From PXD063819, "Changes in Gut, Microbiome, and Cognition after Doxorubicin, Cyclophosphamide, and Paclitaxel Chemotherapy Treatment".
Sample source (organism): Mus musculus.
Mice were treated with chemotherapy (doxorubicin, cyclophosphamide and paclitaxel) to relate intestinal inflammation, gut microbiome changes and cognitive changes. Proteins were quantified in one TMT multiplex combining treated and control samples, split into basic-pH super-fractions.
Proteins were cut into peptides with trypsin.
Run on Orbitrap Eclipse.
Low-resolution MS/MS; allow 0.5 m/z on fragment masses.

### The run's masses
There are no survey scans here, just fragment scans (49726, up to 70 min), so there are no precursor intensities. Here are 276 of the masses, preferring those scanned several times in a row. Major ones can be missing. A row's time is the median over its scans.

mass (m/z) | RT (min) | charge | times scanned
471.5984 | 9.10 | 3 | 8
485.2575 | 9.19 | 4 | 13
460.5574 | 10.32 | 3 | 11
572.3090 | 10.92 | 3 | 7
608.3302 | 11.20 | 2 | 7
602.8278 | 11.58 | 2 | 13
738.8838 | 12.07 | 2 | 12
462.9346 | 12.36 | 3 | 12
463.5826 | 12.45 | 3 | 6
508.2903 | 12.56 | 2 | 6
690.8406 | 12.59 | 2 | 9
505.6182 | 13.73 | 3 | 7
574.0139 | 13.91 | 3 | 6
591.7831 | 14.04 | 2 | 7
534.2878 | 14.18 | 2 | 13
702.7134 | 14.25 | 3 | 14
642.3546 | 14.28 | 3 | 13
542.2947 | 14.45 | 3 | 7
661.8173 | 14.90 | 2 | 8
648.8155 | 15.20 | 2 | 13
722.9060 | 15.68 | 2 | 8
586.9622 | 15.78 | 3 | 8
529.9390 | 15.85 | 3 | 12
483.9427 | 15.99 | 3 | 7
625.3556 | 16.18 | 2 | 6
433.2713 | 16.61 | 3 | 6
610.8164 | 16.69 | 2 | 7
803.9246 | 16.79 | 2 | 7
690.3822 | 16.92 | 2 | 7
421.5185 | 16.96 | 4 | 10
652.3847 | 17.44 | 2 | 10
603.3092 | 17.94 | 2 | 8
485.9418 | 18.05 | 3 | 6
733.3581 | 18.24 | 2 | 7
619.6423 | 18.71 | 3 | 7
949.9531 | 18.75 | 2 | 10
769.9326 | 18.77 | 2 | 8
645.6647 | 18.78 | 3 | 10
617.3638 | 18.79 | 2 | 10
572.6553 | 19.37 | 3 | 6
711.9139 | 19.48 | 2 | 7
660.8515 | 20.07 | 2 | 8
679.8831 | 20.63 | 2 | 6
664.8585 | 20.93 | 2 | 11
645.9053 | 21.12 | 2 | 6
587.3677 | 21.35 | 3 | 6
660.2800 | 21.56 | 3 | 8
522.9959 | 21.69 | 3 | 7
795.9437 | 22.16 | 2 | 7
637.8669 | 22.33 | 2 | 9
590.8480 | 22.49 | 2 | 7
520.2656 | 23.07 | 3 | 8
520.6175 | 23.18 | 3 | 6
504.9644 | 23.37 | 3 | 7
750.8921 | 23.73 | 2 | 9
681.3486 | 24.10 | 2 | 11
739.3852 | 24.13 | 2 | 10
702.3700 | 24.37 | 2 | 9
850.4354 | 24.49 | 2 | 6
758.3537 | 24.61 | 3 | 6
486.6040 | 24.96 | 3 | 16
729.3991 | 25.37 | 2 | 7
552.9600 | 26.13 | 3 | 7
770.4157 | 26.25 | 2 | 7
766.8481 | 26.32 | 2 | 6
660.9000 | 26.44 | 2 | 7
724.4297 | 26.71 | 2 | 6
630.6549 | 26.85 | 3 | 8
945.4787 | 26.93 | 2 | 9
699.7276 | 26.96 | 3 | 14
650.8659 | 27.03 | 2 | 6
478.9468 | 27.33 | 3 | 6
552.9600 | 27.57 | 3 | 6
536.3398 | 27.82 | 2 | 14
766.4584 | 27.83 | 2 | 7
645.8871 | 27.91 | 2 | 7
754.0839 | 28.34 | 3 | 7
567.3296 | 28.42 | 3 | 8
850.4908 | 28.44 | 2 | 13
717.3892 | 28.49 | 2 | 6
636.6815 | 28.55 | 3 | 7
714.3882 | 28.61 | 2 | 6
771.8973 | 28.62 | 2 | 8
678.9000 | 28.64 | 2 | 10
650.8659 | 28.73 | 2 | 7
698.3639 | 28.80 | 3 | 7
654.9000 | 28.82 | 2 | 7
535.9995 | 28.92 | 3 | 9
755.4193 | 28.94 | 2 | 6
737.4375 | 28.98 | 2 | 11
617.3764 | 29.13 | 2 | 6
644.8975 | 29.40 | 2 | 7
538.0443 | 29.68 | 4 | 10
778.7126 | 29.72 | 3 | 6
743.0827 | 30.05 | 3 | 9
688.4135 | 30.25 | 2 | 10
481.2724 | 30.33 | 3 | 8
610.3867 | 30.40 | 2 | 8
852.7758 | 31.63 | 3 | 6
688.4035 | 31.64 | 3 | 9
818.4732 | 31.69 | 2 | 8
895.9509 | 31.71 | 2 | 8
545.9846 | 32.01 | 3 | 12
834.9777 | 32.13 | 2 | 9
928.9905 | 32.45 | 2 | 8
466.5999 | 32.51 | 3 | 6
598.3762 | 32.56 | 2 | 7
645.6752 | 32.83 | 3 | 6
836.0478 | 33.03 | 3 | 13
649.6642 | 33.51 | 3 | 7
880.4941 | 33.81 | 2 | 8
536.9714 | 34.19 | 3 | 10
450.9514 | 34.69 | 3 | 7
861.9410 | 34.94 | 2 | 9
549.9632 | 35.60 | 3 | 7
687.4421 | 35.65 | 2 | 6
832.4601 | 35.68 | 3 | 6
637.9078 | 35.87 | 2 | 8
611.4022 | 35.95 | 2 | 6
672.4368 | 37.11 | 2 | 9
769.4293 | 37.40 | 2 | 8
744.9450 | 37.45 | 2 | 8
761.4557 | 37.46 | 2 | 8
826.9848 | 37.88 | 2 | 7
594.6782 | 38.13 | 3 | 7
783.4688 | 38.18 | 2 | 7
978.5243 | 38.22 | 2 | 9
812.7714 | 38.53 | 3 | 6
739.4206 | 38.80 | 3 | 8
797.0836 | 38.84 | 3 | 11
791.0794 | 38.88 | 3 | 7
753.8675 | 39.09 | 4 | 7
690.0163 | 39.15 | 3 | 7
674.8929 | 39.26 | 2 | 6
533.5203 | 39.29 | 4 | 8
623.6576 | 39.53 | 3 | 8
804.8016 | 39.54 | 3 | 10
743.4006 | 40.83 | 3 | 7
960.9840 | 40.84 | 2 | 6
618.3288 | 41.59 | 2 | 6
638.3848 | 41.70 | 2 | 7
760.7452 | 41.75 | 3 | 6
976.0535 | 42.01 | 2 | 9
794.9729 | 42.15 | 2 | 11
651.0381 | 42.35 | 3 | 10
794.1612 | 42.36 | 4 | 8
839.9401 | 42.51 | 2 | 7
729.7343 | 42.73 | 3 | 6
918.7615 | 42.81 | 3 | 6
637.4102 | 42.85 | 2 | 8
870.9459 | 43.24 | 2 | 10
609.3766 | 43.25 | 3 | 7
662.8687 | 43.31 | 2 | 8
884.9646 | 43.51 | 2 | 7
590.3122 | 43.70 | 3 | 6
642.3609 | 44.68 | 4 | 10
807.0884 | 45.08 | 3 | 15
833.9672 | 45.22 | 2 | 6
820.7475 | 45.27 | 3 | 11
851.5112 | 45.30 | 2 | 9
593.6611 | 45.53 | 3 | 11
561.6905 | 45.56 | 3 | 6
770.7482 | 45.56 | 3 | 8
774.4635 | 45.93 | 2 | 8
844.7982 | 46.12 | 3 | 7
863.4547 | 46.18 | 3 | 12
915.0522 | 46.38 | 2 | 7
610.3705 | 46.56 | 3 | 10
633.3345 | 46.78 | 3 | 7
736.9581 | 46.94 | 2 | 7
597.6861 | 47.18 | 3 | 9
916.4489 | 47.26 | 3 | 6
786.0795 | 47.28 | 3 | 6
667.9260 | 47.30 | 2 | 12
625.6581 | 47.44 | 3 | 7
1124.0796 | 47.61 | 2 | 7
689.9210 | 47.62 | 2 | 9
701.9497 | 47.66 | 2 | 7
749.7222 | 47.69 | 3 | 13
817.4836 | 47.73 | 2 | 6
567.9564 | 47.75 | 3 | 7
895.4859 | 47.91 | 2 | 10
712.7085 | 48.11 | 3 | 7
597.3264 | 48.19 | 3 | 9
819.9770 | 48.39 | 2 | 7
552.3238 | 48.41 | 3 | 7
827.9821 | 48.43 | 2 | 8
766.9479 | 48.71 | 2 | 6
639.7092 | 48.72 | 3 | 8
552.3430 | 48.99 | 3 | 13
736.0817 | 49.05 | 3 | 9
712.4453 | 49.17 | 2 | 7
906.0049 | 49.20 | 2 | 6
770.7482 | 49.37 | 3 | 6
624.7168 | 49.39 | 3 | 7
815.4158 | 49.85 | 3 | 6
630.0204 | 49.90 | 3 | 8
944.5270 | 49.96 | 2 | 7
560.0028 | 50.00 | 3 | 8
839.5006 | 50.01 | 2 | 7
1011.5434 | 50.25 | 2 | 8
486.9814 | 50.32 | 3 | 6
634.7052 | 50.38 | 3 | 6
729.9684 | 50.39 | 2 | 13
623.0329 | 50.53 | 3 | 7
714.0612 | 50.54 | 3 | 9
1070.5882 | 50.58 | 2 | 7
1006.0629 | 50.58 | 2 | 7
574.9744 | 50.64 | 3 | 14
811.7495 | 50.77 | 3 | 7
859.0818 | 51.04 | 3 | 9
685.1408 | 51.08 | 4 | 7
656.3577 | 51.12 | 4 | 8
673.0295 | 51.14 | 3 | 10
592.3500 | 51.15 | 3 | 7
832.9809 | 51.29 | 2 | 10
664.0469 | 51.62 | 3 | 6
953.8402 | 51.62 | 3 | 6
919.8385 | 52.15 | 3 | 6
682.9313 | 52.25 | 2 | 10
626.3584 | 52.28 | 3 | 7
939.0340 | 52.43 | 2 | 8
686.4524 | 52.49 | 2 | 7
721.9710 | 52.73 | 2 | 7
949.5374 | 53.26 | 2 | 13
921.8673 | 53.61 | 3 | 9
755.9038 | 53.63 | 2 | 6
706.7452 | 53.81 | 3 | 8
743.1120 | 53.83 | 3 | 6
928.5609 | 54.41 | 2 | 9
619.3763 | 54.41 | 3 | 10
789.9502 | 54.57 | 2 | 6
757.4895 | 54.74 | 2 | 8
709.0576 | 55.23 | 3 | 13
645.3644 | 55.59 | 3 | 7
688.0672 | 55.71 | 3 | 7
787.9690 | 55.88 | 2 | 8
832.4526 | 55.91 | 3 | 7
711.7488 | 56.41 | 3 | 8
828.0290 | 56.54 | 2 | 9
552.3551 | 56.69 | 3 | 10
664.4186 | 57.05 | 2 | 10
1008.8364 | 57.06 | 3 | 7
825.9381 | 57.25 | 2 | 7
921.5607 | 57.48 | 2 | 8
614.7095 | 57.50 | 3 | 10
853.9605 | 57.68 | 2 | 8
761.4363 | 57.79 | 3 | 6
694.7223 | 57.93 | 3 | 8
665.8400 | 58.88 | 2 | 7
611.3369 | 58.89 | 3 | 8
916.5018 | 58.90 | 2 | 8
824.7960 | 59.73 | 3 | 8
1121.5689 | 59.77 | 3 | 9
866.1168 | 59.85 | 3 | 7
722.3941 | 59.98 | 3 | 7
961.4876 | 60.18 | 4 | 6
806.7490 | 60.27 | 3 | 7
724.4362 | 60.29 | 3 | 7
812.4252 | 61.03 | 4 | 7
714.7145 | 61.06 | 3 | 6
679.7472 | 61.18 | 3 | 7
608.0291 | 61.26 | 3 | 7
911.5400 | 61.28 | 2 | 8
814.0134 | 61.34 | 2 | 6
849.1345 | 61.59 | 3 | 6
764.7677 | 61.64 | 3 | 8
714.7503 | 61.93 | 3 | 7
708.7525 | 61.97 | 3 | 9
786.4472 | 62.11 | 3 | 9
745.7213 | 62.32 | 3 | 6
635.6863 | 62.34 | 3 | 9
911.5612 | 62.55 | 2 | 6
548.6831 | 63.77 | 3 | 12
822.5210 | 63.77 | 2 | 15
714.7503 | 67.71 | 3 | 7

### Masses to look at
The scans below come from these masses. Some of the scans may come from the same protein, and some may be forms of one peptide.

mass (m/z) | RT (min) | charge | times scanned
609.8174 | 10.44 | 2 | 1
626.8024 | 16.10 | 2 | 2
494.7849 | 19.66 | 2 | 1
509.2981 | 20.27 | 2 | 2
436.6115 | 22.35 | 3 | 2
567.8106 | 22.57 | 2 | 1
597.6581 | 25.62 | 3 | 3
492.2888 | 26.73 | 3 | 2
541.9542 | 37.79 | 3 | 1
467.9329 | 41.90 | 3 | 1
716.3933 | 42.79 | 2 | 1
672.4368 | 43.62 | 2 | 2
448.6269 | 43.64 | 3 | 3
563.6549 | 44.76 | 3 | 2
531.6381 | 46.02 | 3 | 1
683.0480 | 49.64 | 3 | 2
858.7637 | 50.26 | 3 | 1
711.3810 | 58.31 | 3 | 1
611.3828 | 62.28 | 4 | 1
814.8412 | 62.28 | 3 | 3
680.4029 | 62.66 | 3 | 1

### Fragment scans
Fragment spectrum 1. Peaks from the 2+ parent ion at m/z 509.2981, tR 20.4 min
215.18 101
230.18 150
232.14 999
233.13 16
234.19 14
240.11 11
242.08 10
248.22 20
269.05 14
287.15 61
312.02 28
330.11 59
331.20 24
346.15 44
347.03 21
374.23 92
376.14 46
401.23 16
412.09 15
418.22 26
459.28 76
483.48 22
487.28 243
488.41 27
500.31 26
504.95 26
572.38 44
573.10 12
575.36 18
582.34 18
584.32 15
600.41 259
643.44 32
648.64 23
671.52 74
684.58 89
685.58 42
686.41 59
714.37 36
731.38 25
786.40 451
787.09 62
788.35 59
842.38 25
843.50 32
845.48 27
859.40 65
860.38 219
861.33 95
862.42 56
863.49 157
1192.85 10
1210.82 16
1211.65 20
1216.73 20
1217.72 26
ID: (tmt)-GSLLADGR, probability 99%
Peaks accounted for: y2 at 232.14, b6 at 786.40, b4 at 600.41, b3 at 487.28, y2-NH3 at 215.18, b2 at 374.23, a3 at 459.28, b5 at 671.52, b1 at 287.15, y3-NH3 at 330.11, a4 at 572.38, a2 at 346.15, y7-NH3 at 714.37, b7 at 843.50, a5 at 643.44, b3 13C at 488.41, p-H2O^2+ at 500.31, y4 at 418.22, y7 at 731.38, b4-H2O at 582.34

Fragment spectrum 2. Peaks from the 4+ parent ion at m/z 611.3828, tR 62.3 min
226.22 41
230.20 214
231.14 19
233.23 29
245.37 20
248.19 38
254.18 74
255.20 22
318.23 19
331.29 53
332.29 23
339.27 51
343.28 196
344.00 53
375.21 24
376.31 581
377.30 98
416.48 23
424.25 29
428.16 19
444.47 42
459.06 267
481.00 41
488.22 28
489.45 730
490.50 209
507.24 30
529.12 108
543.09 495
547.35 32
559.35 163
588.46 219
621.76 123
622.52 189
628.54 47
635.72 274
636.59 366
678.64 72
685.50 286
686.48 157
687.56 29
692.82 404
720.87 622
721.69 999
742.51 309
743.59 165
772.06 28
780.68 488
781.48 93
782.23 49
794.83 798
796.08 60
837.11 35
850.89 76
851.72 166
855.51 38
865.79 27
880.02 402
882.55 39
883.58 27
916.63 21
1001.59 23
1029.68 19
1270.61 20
ID: (tmt)-TIDK(tmt)PAWLGFLGPVIK(tmt), probability 99%
Peaks accounted for: b10^2+ at 794.83, y2 at 489.45, b9^2+ at 720.87, y1 at 376.31, b6^2+ at 543.09, b8^2+ at 692.82, b12^2+ at 880.02, y5 at 742.51, y4 at 685.50, b7^2+ at 635.72, b4^2+ at 459.06, y3 at 588.46, y2 13C at 490.50, y4^2+ at 343.28, y5 13C at 743.59, b3 at 559.35, y4 13C at 686.48, y1 13C at 377.30, b1 at 331.29, b2 at 444.47, y6 at 855.51, b4 at 916.63

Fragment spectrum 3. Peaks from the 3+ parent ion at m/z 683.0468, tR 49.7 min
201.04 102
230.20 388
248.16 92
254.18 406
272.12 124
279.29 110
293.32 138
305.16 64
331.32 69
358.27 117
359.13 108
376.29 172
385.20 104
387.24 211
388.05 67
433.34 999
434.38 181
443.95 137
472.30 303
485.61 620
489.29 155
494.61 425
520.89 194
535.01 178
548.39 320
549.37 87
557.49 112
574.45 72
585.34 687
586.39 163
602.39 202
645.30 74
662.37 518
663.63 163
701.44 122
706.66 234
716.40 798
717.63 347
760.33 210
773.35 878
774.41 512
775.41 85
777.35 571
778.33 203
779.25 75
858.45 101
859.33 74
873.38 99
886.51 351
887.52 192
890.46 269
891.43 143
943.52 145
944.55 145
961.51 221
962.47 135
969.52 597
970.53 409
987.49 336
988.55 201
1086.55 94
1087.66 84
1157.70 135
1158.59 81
ID: (tmt)-QNLMGLTVALDNDGK(tmt), probability 99%
Peaks accounted for: y2 at 433.34, b5 at 773.35, b4 at 716.40, b3 at 585.34, b7-H2O at 969.52, y5 at 777.35, y4 at 662.37, b5 13C at 774.41, b7^2+ at 494.61, b7-H2O 13C at 970.53, b6 at 886.51, b7 at 987.49, y3 at 548.39, b2 at 472.30, y6 at 890.46, y7 at 961.51, y5-NH3 at 760.33, y5 13C at 778.33, b7 13C at 988.55, b6 13C at 887.52, y2 13C at 434.38, b8-H2O^2+ at 535.01, y1 at 376.29, b3 13C at 586.39, y7-H2O at 943.52, y6 13C at 891.43, b3^2+ at 293.32, b6^2+ at 443.95, y7 13C at 962.47, b9 at 1157.70, b1 at 358.27, b8 at 1086.55, y3 13C at 549.37, b9 13C at 1158.59, y4-NH3 at 645.30

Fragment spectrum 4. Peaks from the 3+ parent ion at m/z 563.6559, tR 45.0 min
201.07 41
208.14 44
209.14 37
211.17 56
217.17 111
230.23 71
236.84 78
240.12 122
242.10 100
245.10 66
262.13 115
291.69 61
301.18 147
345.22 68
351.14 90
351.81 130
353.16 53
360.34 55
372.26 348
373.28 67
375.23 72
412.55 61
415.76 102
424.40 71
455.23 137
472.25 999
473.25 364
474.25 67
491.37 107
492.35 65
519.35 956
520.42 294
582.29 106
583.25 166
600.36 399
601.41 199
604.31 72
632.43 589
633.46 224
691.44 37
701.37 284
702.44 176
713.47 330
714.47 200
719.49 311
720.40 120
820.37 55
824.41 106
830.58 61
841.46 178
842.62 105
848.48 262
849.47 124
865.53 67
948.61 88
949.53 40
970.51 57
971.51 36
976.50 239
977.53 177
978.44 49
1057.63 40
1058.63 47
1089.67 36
ID: (tmt)-AAFLSEQLQPLSR, probability 99%
Peaks accounted for: y4 at 472.25, b3 at 519.35, b4 at 632.43, y5 at 600.36, y4 13C at 473.25, b2 at 372.26, y6 at 713.47, b5 at 719.49, b3 13C at 520.42, b5-H2O at 701.37, b6 at 848.48, b7 at 976.50, b4 13C at 633.46, y5 13C at 601.41, y7 at 841.46, b7 13C at 977.53, y5-NH3 at 583.25, b1 at 301.18, y4-NH3 at 455.23, b6 13C at 849.47, b5 13C at 720.40, y2 at 262.13, a3 at 491.37, y5-H2O at 582.29, y7 13C at 842.62, b6-H2O^2+ at 415.76, y4^2+ at 236.84, y3 at 375.23, b2 13C at 373.28, y2-NH3 at 245.10, y8 at 970.51, y9 at 1057.63, a5 at 691.44, y8 13C at 971.51, b8 at 1089.67

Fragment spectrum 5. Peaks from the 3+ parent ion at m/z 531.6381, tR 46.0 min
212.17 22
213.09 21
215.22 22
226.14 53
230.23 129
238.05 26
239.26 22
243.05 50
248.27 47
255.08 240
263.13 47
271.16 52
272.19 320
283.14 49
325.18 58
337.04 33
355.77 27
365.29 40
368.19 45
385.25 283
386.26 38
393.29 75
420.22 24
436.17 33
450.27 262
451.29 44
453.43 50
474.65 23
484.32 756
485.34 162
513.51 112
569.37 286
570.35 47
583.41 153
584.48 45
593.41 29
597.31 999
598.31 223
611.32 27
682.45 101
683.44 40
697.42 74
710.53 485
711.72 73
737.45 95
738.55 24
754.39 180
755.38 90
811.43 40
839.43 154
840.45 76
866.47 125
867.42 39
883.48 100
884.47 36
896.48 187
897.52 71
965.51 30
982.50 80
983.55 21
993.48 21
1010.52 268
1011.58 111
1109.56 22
ID: (tmt)-YGFIEGNVVIPR, probability 99%
Peaks accounted for: b3 at 597.31, y4 at 484.32, y2 at 272.19, a3 at 569.37, y3 at 385.25, b7 at 1010.52, b2 at 450.27, y2-NH3 at 255.08, b3 13C at 598.31, b6 at 896.48, y7 at 754.39, y4 13C at 485.34, b5 at 839.43, y5 at 583.41, y8-NH3 at 866.47, b7 13C at 1011.58, a4 at 682.45, y8 at 883.48, y7-NH3 at 737.45, y7 13C at 755.38, b5 13C at 840.45, b1 at 393.29, y6 at 697.42, b6 13C at 897.52, y5 13C at 584.48, y3-NH3 at 368.19, b2 13C at 451.29, a5 at 811.43, a1 at 365.29, y8-NH3 13C at 867.42, y3 13C at 386.26, y8 13C at 884.47, y7-NH3 13C at 738.55, b8 at 1109.56, b7-NH3 at 993.48

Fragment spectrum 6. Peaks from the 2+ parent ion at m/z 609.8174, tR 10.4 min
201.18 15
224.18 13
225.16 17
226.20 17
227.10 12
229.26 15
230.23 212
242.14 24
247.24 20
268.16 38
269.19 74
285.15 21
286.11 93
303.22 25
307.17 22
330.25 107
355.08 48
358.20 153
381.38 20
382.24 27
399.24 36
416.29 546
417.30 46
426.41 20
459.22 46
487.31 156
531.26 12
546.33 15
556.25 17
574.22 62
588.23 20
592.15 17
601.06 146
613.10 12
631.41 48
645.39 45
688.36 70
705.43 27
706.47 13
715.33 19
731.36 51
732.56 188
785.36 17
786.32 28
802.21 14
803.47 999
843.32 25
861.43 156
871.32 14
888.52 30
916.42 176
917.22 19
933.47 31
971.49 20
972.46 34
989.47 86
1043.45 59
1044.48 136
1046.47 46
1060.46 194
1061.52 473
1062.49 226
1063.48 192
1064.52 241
ID: (tmt)-QESGGDLQR, probability 99%
Peaks accounted for: b6 at 803.47, y3 at 416.29, y7 at 732.56, b7 at 916.42, b2 at 487.31, y8 at 861.43, b1 at 358.20, p-H2O^2+ at 601.06, b8 at 1044.48, a1 at 330.25, b5 at 688.36, b3 at 574.22, b4 at 631.41, a2 at 459.22, y3 13C at 417.30, y6 at 645.39, y3-NH3 at 399.24, a7 at 888.52, b6-NH3 at 786.32, y2 at 303.22, y8-H2O at 843.32, y2-H2O at 285.15

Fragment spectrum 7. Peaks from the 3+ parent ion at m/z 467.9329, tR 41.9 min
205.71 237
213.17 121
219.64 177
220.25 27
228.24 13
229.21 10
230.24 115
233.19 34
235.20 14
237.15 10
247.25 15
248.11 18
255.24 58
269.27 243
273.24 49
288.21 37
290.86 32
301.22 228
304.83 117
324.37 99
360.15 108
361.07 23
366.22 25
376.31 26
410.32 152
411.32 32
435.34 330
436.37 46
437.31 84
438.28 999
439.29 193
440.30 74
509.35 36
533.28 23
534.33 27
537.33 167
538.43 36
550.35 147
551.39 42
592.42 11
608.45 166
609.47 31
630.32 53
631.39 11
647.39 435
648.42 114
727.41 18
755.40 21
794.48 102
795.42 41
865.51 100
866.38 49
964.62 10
ID: (tmt)-AHVAFPDFLR, probability 99%
Peaks accounted for: b2 at 438.28, y5 at 647.39, y3 at 435.34, b3^2+ at 269.27, b1 at 301.22, b2 13C at 439.29, b2^2+ at 219.64, b3 at 537.33, b4 at 608.45, a2 at 410.32, y4 at 550.35, b4^2+ at 304.83, y5 13C at 648.42, y6 at 794.48, y7 at 865.51, y5^2+ at 324.37, y5-NH3 at 630.32, a1 at 273.24, y7 13C at 866.38, y3 13C at 436.37, y6 13C at 795.42, y2 at 288.21, a3 at 509.35, b3 13C at 538.43, b4 13C at 609.47, y4-NH3 at 533.28, b5 at 755.40, y5-NH3 13C at 631.39, y8 at 964.62

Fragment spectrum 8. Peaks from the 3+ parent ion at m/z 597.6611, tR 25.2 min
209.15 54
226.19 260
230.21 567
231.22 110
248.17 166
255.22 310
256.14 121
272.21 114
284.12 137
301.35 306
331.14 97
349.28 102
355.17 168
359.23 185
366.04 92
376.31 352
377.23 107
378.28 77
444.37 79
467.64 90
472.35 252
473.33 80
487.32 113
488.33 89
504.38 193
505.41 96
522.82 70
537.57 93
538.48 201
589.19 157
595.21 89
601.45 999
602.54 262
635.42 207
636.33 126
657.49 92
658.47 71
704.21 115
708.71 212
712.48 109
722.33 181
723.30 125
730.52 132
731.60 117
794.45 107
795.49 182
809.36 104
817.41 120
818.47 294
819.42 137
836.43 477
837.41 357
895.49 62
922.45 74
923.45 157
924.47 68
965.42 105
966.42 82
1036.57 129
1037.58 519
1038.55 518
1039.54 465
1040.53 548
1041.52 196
ID: (tmt)-ELYSNPQEPQK(tmt), probability 99%
Peaks accounted for: y3 at 601.45, b5 at 836.43, y1 at 376.31, y3^2+ at 301.35, b5-H2O at 818.47, y3 13C at 602.54, b2 at 472.35, b3 at 635.42, y2 at 504.38, b1 at 359.23, b4 at 722.33, b5-H2O 13C at 819.42, y4 at 730.52, y2-NH3 at 487.32, y4-H2O at 712.48, y1 13C at 377.23, b2 13C at 473.33, a2 at 444.37

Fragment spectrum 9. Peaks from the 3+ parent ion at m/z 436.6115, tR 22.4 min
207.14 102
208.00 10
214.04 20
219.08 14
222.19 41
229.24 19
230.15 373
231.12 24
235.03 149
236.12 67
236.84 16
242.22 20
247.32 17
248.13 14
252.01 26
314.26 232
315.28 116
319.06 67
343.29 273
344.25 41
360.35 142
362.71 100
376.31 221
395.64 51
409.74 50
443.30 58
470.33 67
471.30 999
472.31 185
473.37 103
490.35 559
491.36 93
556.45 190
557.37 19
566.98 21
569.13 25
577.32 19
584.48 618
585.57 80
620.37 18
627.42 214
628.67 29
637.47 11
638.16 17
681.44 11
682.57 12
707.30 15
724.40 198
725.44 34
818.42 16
ID: (tmt)-IQIPHNK(tmt), probability 99%
Peaks accounted for: b2 at 471.30, b3 at 584.48, y2 at 490.35, b1 at 343.29, y3^2+ at 314.26, y1 at 376.31, y3 at 627.42, y4 at 724.40, a3 at 556.45, y4^2+ at 362.71, y2 13C at 491.36, b3 13C at 585.57, a2 at 443.30, b5^2+ at 409.74, y4 13C at 725.44, b4 at 681.44

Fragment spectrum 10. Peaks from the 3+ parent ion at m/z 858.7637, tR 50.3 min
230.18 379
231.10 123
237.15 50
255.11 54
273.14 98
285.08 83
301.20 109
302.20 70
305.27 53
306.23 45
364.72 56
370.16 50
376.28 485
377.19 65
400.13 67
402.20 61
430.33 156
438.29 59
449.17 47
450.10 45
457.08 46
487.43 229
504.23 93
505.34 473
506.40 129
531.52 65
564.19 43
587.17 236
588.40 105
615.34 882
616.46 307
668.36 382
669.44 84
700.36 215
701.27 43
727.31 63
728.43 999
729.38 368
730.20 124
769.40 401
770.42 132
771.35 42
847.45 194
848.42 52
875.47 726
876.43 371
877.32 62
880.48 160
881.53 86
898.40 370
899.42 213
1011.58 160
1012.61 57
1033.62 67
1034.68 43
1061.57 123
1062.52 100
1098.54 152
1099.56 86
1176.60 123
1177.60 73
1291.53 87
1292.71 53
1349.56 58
ID: (tmt)-AEGQLFWDDGQSIETYEK(tmt), probability 99%
Peaks accounted for: b5 at 728.43, b4 at 615.34, b6 at 875.47, y1 at 376.28, y2 at 505.34, y4 at 769.40, y3 at 668.36, b6 13C at 876.43, y5 at 898.40, b5 13C at 729.38, b4 13C at 616.46, y5 13C at 899.42, a6 at 847.45, y5-H2O at 880.48, y6 at 1011.58, b2 at 430.33, y7 at 1098.54, y4 13C at 770.42, y2 13C at 506.40, b8 at 1176.60, b7 at 1061.57, b1 at 301.20, b7 13C at 1062.52, a1 at 273.14, b9 at 1291.53, y7 13C at 1099.56, y5-H2O 13C at 881.53, y3 13C at 669.44, b8 13C at 1177.60, a7 at 1033.62, y1 13C at 377.19, a2 at 402.20, b6^2+ at 438.29, y6 13C at 1012.61, b5^2+ at 364.72, b9 13C at 1292.71

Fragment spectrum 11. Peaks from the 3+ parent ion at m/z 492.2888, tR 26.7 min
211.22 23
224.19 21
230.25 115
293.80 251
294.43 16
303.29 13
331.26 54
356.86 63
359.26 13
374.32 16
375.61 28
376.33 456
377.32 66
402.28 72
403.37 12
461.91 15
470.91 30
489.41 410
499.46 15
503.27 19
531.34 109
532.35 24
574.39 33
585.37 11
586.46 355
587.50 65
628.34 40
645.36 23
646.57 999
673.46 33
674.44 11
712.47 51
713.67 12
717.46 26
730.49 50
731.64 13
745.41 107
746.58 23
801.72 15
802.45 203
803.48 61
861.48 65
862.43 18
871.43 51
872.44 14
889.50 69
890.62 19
ID: (tmt)-TAEDVGSPLK(tmt), probability 99%
Peaks accounted for: y1 at 376.33, y2 at 489.41, y3 at 586.46, y3^2+ at 293.80, b6 at 802.45, b3 at 531.34, b5 at 745.41, b2 at 402.28, b7 at 889.50, y1 13C at 377.32, y3 13C at 587.50, y5-H2O^2+ at 356.86, b6 13C at 803.48, b1 at 331.26, b7-H2O at 871.43, y5-H2O at 712.47, y5 at 730.49, b4-H2O at 628.34, y4 at 673.46, b3 13C at 532.35, b5 13C at 746.58, b7 13C at 890.62, b7-H2O 13C at 872.44, y5 13C at 731.64, y5-H2O 13C at 713.67, b2 13C at 403.37, y4 13C at 674.44

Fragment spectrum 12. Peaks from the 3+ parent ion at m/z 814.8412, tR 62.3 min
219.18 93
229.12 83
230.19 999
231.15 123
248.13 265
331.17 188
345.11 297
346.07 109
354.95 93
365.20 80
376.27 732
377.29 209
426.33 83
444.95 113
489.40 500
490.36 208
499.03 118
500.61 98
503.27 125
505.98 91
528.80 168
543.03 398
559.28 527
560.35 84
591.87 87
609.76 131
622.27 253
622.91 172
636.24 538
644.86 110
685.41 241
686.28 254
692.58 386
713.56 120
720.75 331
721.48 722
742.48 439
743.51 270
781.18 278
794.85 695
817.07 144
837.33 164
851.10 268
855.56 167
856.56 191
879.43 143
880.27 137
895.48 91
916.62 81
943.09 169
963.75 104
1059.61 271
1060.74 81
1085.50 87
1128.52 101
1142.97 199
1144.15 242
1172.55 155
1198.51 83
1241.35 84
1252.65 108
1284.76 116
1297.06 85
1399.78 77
Same neutral mass as scan 2, in a different charge state and at about the same time. Shared peaks include scan 2's b8^2+, b9^2+, b10^2+, y1, y2, y4, y5 and y6.
ID: (tmt)-TIDK(tmt)PAWLGFLGPVIK(tmt), probability 99%
Peaks accounted for: y1 at 376.27, b10^2+ at 794.85, b7^2+ at 636.24, b3 at 559.28, y2 at 489.40, y5 at 742.48, b6^2+ at 543.03, b8^2+ at 692.58, b9^2+ at 720.75, y8 at 1059.61, y5 13C at 743.51, b11^2+ at 851.10, y4 at 685.41, y1 13C at 377.29, y2 13C at 490.36, b1 at 331.17, y13^2+ at 943.09, y6 at 855.56, b12^2+ at 879.43, b7-H2O at 1252.65, b3 13C at 560.35, b2-H2O at 426.33, y8 13C at 1060.74, b4 at 916.62

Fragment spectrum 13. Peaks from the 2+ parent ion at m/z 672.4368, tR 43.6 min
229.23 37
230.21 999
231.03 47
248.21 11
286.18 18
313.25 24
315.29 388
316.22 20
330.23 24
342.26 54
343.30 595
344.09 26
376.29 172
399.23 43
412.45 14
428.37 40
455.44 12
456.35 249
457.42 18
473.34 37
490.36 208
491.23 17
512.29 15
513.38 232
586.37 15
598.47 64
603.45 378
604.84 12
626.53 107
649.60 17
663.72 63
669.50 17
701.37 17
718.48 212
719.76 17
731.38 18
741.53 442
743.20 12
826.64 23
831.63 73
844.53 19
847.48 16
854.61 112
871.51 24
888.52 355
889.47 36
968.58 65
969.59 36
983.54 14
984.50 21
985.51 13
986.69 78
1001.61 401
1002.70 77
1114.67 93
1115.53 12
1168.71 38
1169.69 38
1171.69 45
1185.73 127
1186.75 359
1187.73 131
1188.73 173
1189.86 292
ID: (tmt)-IIGIDINK(tmt), probability 99%
Peaks accounted for: b1 at 343.30, b5 at 741.53, y7 at 1001.61, a1 at 315.29, y3 at 603.45, y6 at 888.52, b2 at 456.35, b3 at 513.38, y4 at 718.48, y2 at 490.36, y1 at 376.29, b6 at 854.61, b4 at 626.53, y7 13C at 1002.70, y5 at 831.63, b7 at 968.58, a4 at 598.47, a2 at 428.37, y2-NH3 at 473.34, b7 13C at 969.59, y6 13C at 889.47, y6-NH3 at 871.51, a6 at 826.64, b2 13C at 457.42, y2 13C at 491.23

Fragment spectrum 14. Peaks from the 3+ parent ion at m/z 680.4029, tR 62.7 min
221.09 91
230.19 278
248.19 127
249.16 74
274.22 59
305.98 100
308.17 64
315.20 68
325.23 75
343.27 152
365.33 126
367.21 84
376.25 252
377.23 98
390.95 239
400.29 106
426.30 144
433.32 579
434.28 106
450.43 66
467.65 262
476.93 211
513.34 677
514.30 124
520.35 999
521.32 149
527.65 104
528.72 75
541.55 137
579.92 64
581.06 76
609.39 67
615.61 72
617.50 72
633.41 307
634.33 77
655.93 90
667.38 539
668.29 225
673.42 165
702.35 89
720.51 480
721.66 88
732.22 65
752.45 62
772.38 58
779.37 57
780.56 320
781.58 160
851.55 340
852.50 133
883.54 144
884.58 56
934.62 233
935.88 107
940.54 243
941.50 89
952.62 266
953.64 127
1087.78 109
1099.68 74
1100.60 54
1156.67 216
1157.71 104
ID: (tmt)-LGLPGLATFGYSLSGK(tmt), probability 99%
Peaks accounted for: y3 at 520.35, b3 at 513.34, y2 at 433.32, b5 at 667.38, y5 at 720.51, b7 at 851.55, b6 at 780.56, y4 at 633.41, b8 at 952.62, y1 at 376.25, y7 at 940.54, b6^2+ at 390.95, b8-H2O at 934.62, b5 13C at 668.29, b10 at 1156.67, b8^2+ at 476.93, b6 13C at 781.58, b1 at 343.27, y3 13C at 521.32, y6 at 883.54, b7^2+ at 426.30, b9-H2O^2+ at 541.55, b7 13C at 852.50, b8 13C at 953.64, b3 13C at 514.30, y2 13C at 434.28, b2 at 400.29, b10 13C at 1157.71, y5-H2O at 702.35, y7 13C at 941.50, y5 13C at 721.66, y4 13C at 634.33, b9 at 1099.68, a1 at 315.20, y6 13C at 884.58, b9 13C at 1100.60

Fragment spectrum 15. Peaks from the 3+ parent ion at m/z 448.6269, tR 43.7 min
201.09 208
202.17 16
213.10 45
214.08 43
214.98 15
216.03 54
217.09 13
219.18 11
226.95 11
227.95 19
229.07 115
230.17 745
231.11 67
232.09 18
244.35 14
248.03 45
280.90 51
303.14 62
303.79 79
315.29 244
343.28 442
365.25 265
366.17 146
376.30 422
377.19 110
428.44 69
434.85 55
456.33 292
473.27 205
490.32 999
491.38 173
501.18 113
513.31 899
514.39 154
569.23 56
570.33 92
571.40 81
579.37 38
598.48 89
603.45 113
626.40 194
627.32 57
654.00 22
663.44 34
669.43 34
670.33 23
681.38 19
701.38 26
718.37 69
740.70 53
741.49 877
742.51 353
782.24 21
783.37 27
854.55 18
The same neutral mass as scan 13, at another charge and at about the same time. The peaks in common include scan 13's b3, b4, b5, b6, y1, y2, y3 and y4.
ID: (tmt)-IIGIDINK(tmt), probability 95%
Peaks accounted for: y2 at 490.32, b3 at 513.31, b5 at 741.49, b1 at 343.28, y1 at 376.30, b5 13C at 742.51, b2 at 456.33, a1 at 315.29, y2-NH3 at 473.27, b4 at 626.40, y2 13C at 491.38, b3 13C at 514.39, y3 at 603.45, y7^2+ at 501.18, y1 13C at 377.19, a2 at 428.44, y4 at 718.37, b4 13C at 627.32, y4-NH3 at 701.38, b6 at 854.55

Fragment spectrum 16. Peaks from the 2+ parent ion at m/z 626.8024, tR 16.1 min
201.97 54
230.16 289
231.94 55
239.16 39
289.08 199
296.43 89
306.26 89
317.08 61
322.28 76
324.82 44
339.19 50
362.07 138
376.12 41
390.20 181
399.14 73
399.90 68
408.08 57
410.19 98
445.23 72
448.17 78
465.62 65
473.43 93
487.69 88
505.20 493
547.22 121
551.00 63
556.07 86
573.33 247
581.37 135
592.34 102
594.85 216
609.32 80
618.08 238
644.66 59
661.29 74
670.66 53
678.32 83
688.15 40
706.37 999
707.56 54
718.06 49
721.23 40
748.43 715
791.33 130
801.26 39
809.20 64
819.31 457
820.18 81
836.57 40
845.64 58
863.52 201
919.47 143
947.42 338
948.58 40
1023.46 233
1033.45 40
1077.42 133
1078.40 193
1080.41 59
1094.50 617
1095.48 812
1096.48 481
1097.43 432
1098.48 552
ID: (tmt)-C(cam)DSNLQMR, probability 99%
Peaks accounted for: b4 at 706.37, y6 at 748.43, b2 at 505.20, b5 at 819.31, b6 at 947.42, p-H2O^2+ at 618.08, y7 at 863.52, y2-NH3 at 289.08, b7 at 1078.40, b1 at 390.20, a6 at 919.47, a1 at 362.07, a5 at 791.33, y4 at 547.22, b3 at 592.34, y2 at 306.26, a4 at 678.32, b5 13C at 820.18, y5 at 661.29, b4 13C at 707.56, b6 13C at 948.58, b4-H2O at 688.15, b5-H2O at 801.26

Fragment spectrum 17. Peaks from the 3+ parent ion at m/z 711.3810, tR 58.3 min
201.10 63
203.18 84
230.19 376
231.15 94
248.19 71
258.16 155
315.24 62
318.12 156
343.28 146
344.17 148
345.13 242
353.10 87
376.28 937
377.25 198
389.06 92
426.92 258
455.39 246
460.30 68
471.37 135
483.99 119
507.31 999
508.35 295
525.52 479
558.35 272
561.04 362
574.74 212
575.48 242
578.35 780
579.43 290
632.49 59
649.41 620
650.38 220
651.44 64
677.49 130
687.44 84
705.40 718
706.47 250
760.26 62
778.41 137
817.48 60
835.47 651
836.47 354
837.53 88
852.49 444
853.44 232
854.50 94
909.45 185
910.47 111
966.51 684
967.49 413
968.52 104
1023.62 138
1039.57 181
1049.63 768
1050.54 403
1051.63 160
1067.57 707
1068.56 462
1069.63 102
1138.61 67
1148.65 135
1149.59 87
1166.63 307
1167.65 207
ID: (tmt)-LQSFFGGTVMGEAAMK(tmt), probability 99%
Peaks accounted for: y2 at 507.31, y1 at 376.28, y3 at 578.35, b8 at 1067.57, y7 or b7 at 966.51, y6 at 835.47, y4 at 649.41, b8-H2O^2+ at 525.52, b8 13C at 1068.56, b5 at 852.49, y6 13C at 836.47, y9 or b9 at 1166.63, y2 13C at 508.35, y3 13C at 579.43, b3 at 558.35, b5^2+ at 426.92, b6^2+ at 455.39, b5 13C at 853.44, y4 13C at 650.38, y1 13C at 377.25, b6 at 909.45, b1 at 343.28, y5 at 778.41, b9-H2O or y9-H2O at 1148.65, b2 at 471.37, y7^2+ or b7^2+ at 483.99, b6 13C at 910.47, b4-H2O at 687.44, a9 at 1138.61, a1 at 315.24, y6-H2O at 817.48

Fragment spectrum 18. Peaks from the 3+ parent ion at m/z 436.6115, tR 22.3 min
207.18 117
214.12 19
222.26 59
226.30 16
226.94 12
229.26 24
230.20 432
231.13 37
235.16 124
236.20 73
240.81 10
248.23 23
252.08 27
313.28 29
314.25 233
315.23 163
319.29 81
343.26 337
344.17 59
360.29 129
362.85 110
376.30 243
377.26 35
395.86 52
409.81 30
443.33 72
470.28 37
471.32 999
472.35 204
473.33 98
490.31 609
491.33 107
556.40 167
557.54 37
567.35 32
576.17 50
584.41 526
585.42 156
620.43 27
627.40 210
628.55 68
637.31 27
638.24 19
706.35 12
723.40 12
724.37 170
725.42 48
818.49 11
The same precursor as scan 9 and at about the same time. Recurring here: scan 9's b3, b5^2+, y1, y2, y3, y3^2+, y4 and y4^2+.
ID: (tmt)-IQIPHNK(tmt), probability 99%
Peaks accounted for: b2 at 471.32, y2 at 490.31, b3 at 584.41, b1 at 343.26, y1 at 376.30, y3^2+ at 314.25, y3 at 627.40, y4 at 724.37, a3 at 556.40, b3 13C at 585.42, y4^2+ at 362.85, y2 13C at 491.33, a2 at 443.33, y3 13C at 628.55, y4 13C at 725.42, y1 13C at 377.26, b3-NH3 at 567.35, b5^2+ at 409.81, b5 at 818.49

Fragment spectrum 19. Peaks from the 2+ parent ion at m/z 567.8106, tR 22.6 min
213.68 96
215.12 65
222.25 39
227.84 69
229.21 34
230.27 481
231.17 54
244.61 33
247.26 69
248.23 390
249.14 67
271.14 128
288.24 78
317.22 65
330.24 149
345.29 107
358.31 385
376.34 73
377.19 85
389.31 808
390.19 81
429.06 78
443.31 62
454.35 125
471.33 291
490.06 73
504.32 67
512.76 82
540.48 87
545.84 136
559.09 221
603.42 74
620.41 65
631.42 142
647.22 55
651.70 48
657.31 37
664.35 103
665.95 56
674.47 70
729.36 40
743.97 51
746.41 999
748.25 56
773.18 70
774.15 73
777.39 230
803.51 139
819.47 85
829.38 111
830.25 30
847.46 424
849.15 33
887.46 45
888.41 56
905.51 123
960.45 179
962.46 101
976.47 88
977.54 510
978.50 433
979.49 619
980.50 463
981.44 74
ID: (tmt)-QLC(cam)DTLR, probability 99%
Peaks accounted for: b4 at 746.41, y3 at 389.31, b5 at 847.46, b1 at 358.31, b2 at 471.33, y6 at 777.39, p-H2O^2+ at 559.09, b6 at 960.45, a1 at 330.24, b3 at 631.42, y2-NH3 at 271.14, b2-NH3 at 454.35, b5-H2O at 829.38, y5 at 664.35, a5 at 819.47, y3 13C at 390.19, y2 at 288.24, a3 at 603.42, y4 at 504.32, a2 at 443.31, b4-NH3 at 729.36, b5-H2O 13C at 830.25

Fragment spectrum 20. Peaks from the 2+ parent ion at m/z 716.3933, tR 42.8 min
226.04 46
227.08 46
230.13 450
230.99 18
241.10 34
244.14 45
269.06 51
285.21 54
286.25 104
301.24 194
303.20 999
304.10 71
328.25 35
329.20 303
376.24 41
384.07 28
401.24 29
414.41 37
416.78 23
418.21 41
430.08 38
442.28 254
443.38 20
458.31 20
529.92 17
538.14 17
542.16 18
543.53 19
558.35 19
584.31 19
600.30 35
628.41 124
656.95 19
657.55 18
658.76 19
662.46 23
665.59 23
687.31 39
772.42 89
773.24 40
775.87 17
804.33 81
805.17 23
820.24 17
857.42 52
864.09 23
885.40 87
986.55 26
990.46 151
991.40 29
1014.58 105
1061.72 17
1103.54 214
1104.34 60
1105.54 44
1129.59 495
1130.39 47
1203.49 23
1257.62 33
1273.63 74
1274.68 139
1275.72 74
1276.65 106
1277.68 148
ID: (tmt)-VLWSGLEDQR, probability 99%
Peaks accounted for: y2 at 303.20, b8 at 1129.59, b1 at 329.20, b2 at 442.28, y9 at 1103.54, a1 at 301.24, y8 at 990.46, b3 at 628.41, b7 at 1014.58, y2-NH3 at 286.25, b5 at 772.42, b6 at 885.40, y7 at 804.33, y9 13C at 1104.34, y2-H2O at 285.21, y3 at 418.21, b5 13C at 773.24, a2 at 414.41, a3 at 600.30, b9 at 1257.62, y8 13C at 991.40, y3-NH3 at 401.24, a7 at 986.55, y7 13C at 805.17, b2 13C at 443.38

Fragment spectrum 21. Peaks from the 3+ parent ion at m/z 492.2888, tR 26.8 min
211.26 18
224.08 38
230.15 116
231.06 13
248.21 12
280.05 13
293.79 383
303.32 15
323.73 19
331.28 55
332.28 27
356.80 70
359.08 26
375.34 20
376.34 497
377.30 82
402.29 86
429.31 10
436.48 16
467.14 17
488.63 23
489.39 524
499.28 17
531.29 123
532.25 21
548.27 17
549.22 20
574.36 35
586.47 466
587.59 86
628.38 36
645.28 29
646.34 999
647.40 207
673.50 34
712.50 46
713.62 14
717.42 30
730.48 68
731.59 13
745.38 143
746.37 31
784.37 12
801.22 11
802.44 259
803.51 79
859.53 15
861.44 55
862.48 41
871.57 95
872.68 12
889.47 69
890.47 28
The same precursor as scan 11 and at about the same time. Recurring here: scan 11's b6, b7, y1, y2, y3, y3^2+, y4 and y5.
ID: (tmt)-TAEDVGSPLK(tmt), probability 99%
Peaks accounted for: b4 at 646.34, y2 at 489.39, y1 at 376.34, y3 at 586.47, y3^2+ at 293.79, b6 at 802.44, b4 13C at 647.40, b5 at 745.38, b3 at 531.29, b2 at 402.29, y3 13C at 587.59, y1 13C at 377.30, b6 13C at 803.51, y5-H2O^2+ at 356.80, b7 at 889.47, y5 at 730.48, b1 at 331.28, y5-H2O at 712.50, b4-H2O at 628.38, y4 at 673.50, b5 13C at 746.37, b7 13C at 890.47, b3 13C at 532.25, y5-H2O 13C at 713.62, y5 13C at 731.59

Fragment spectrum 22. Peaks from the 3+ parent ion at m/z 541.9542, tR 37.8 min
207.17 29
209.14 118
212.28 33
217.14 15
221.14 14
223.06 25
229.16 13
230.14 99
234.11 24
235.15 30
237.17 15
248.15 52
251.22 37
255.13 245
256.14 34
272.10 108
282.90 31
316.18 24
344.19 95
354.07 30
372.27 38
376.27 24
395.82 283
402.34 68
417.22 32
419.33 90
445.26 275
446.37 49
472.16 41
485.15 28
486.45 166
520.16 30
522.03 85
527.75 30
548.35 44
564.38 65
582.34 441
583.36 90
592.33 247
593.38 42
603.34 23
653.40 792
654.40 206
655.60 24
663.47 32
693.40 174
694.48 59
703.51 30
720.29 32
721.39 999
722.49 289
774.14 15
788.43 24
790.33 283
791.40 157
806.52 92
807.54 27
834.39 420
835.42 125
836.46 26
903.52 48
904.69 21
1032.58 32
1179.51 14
ID: (tmt)-NTFEIHAYFPR, probability 99%
Peaks accounted for: b4 at 721.39, y5 at 653.40, y4 at 582.34, b5 at 834.39, b4 13C at 722.49, y6^2+ at 395.82, y6 at 790.33, b2 at 445.26, b3 at 592.33, y2-NH3 at 255.13, y5 13C at 654.40, a4 at 693.40, b6^2+ at 486.45, y6 13C at 791.40, b5 13C at 835.42, y2 at 272.10, b1 at 344.19, y3 at 419.33, y4 13C at 583.36, b7^2+ at 522.03, b2 13C at 446.37, y7 at 903.52, b3 13C at 593.38, a2 at 417.22, y8 at 1032.58, a1 at 316.18, b8^2+ at 603.34, y7 13C at 904.69, y9 at 1179.51

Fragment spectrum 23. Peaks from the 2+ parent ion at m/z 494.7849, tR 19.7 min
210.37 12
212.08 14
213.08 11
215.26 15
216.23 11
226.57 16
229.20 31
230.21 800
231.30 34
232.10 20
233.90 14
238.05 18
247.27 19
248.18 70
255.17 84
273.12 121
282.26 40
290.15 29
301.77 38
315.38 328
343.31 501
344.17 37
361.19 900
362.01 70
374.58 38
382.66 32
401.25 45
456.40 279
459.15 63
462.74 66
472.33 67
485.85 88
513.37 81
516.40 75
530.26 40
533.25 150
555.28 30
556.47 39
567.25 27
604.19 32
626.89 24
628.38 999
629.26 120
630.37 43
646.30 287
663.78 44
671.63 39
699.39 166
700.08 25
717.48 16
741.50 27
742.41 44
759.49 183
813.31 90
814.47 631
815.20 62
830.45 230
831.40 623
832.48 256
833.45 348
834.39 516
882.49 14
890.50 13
ID: (tmt)-IIGDADR, probability 99%
Peaks accounted for: b4 at 628.38, y3 at 361.19, b6 at 814.47, b1 at 343.31, a1 at 315.38, y6 at 646.30, b2 at 456.40, b5 at 699.39, y5 at 533.25, y2-NH3 at 273.12, p-H2O^2+ at 485.85, b3 at 513.37, y3 13C at 362.01, y4-NH3 at 459.15, y2 at 290.15

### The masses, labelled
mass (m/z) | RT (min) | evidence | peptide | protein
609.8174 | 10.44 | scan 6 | (tmt)-QESGGDLQR | Itga3
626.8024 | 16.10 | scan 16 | (tmt)-C(cam)DSNLQMR | Itga3
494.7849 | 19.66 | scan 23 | (tmt)-IIGDADR | Exog
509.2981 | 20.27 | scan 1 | (tmt)-GSLLADGR | Cp
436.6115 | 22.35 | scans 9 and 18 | (tmt)-IQIPHNK(tmt) | Mgam2-ps
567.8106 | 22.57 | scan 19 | (tmt)-QLC(cam)DTLR | Dnajc13
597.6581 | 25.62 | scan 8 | (tmt)-ELYSNPQEPQK(tmt) | Mgam2-ps
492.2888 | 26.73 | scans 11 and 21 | (tmt)-TAEDVGSPLK(tmt) | Itga3
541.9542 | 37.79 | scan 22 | (tmt)-NTFEIHAYFPR | Mgam2-ps
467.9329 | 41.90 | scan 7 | (tmt)-AHVAFPDFLR | Mgam2-ps
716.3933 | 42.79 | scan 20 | (tmt)-VLWSGLEDQR | Itga3
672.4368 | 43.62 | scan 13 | (tmt)-IIGIDINK(tmt) | Adh5 (or a close relative)
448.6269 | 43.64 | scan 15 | (tmt)-IIGIDINK(tmt) | Adh5 (or a close relative)
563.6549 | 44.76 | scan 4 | (tmt)-AAFLSEQLQPLSR | Itga3
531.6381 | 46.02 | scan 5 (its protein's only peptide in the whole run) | (tmt)-YGFIEGNVVIPR | Cd44 (rests on one peptide)
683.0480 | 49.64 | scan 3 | (tmt)-QNLMGLTVALDNDGK(tmt) | Mgam2-ps
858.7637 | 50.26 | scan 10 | (tmt)-AEGQLFWDDGQSIETYEK(tmt) | Mgam2-ps
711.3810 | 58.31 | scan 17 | (tmt)-LQSFFGGTVMGEAAMK(tmt) | Itga3
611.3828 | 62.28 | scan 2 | (tmt)-TIDK(tmt)PAWLGFLGPVIK(tmt) | Cp
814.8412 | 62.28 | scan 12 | (tmt)-TIDK(tmt)PAWLGFLGPVIK(tmt) | Cp
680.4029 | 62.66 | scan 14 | (tmt)-LGLPGLATFGYSLSGK(tmt) | Itga3

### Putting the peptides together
- Scans 1, 2 and 12: 2 peptides of Ceruloplasmin (Cp, Q61147). These scans cover residues 83-98 and 558-565 of its 1061 residues.
- Scans 3, 7, 8, 9, 10, 18 and 22: 6 peptides of Sucrase-isomaltase, intestinal (Mgam2-ps, A0A571BDS5). These scans cover residues 1340-1349, 1362-1372, 1630-1640, 1692-1724 and 1741-1747 of its 2379 residues.
- Scans 4, 6, 11, 14, 16, 17, 20 and 21: 7 peptides of Integrin alpha-3 (Itga3, Q62470). These scans cover residues 147-156, 287-295, 423-438, 622-642 and 773-798 of its 1053 residues.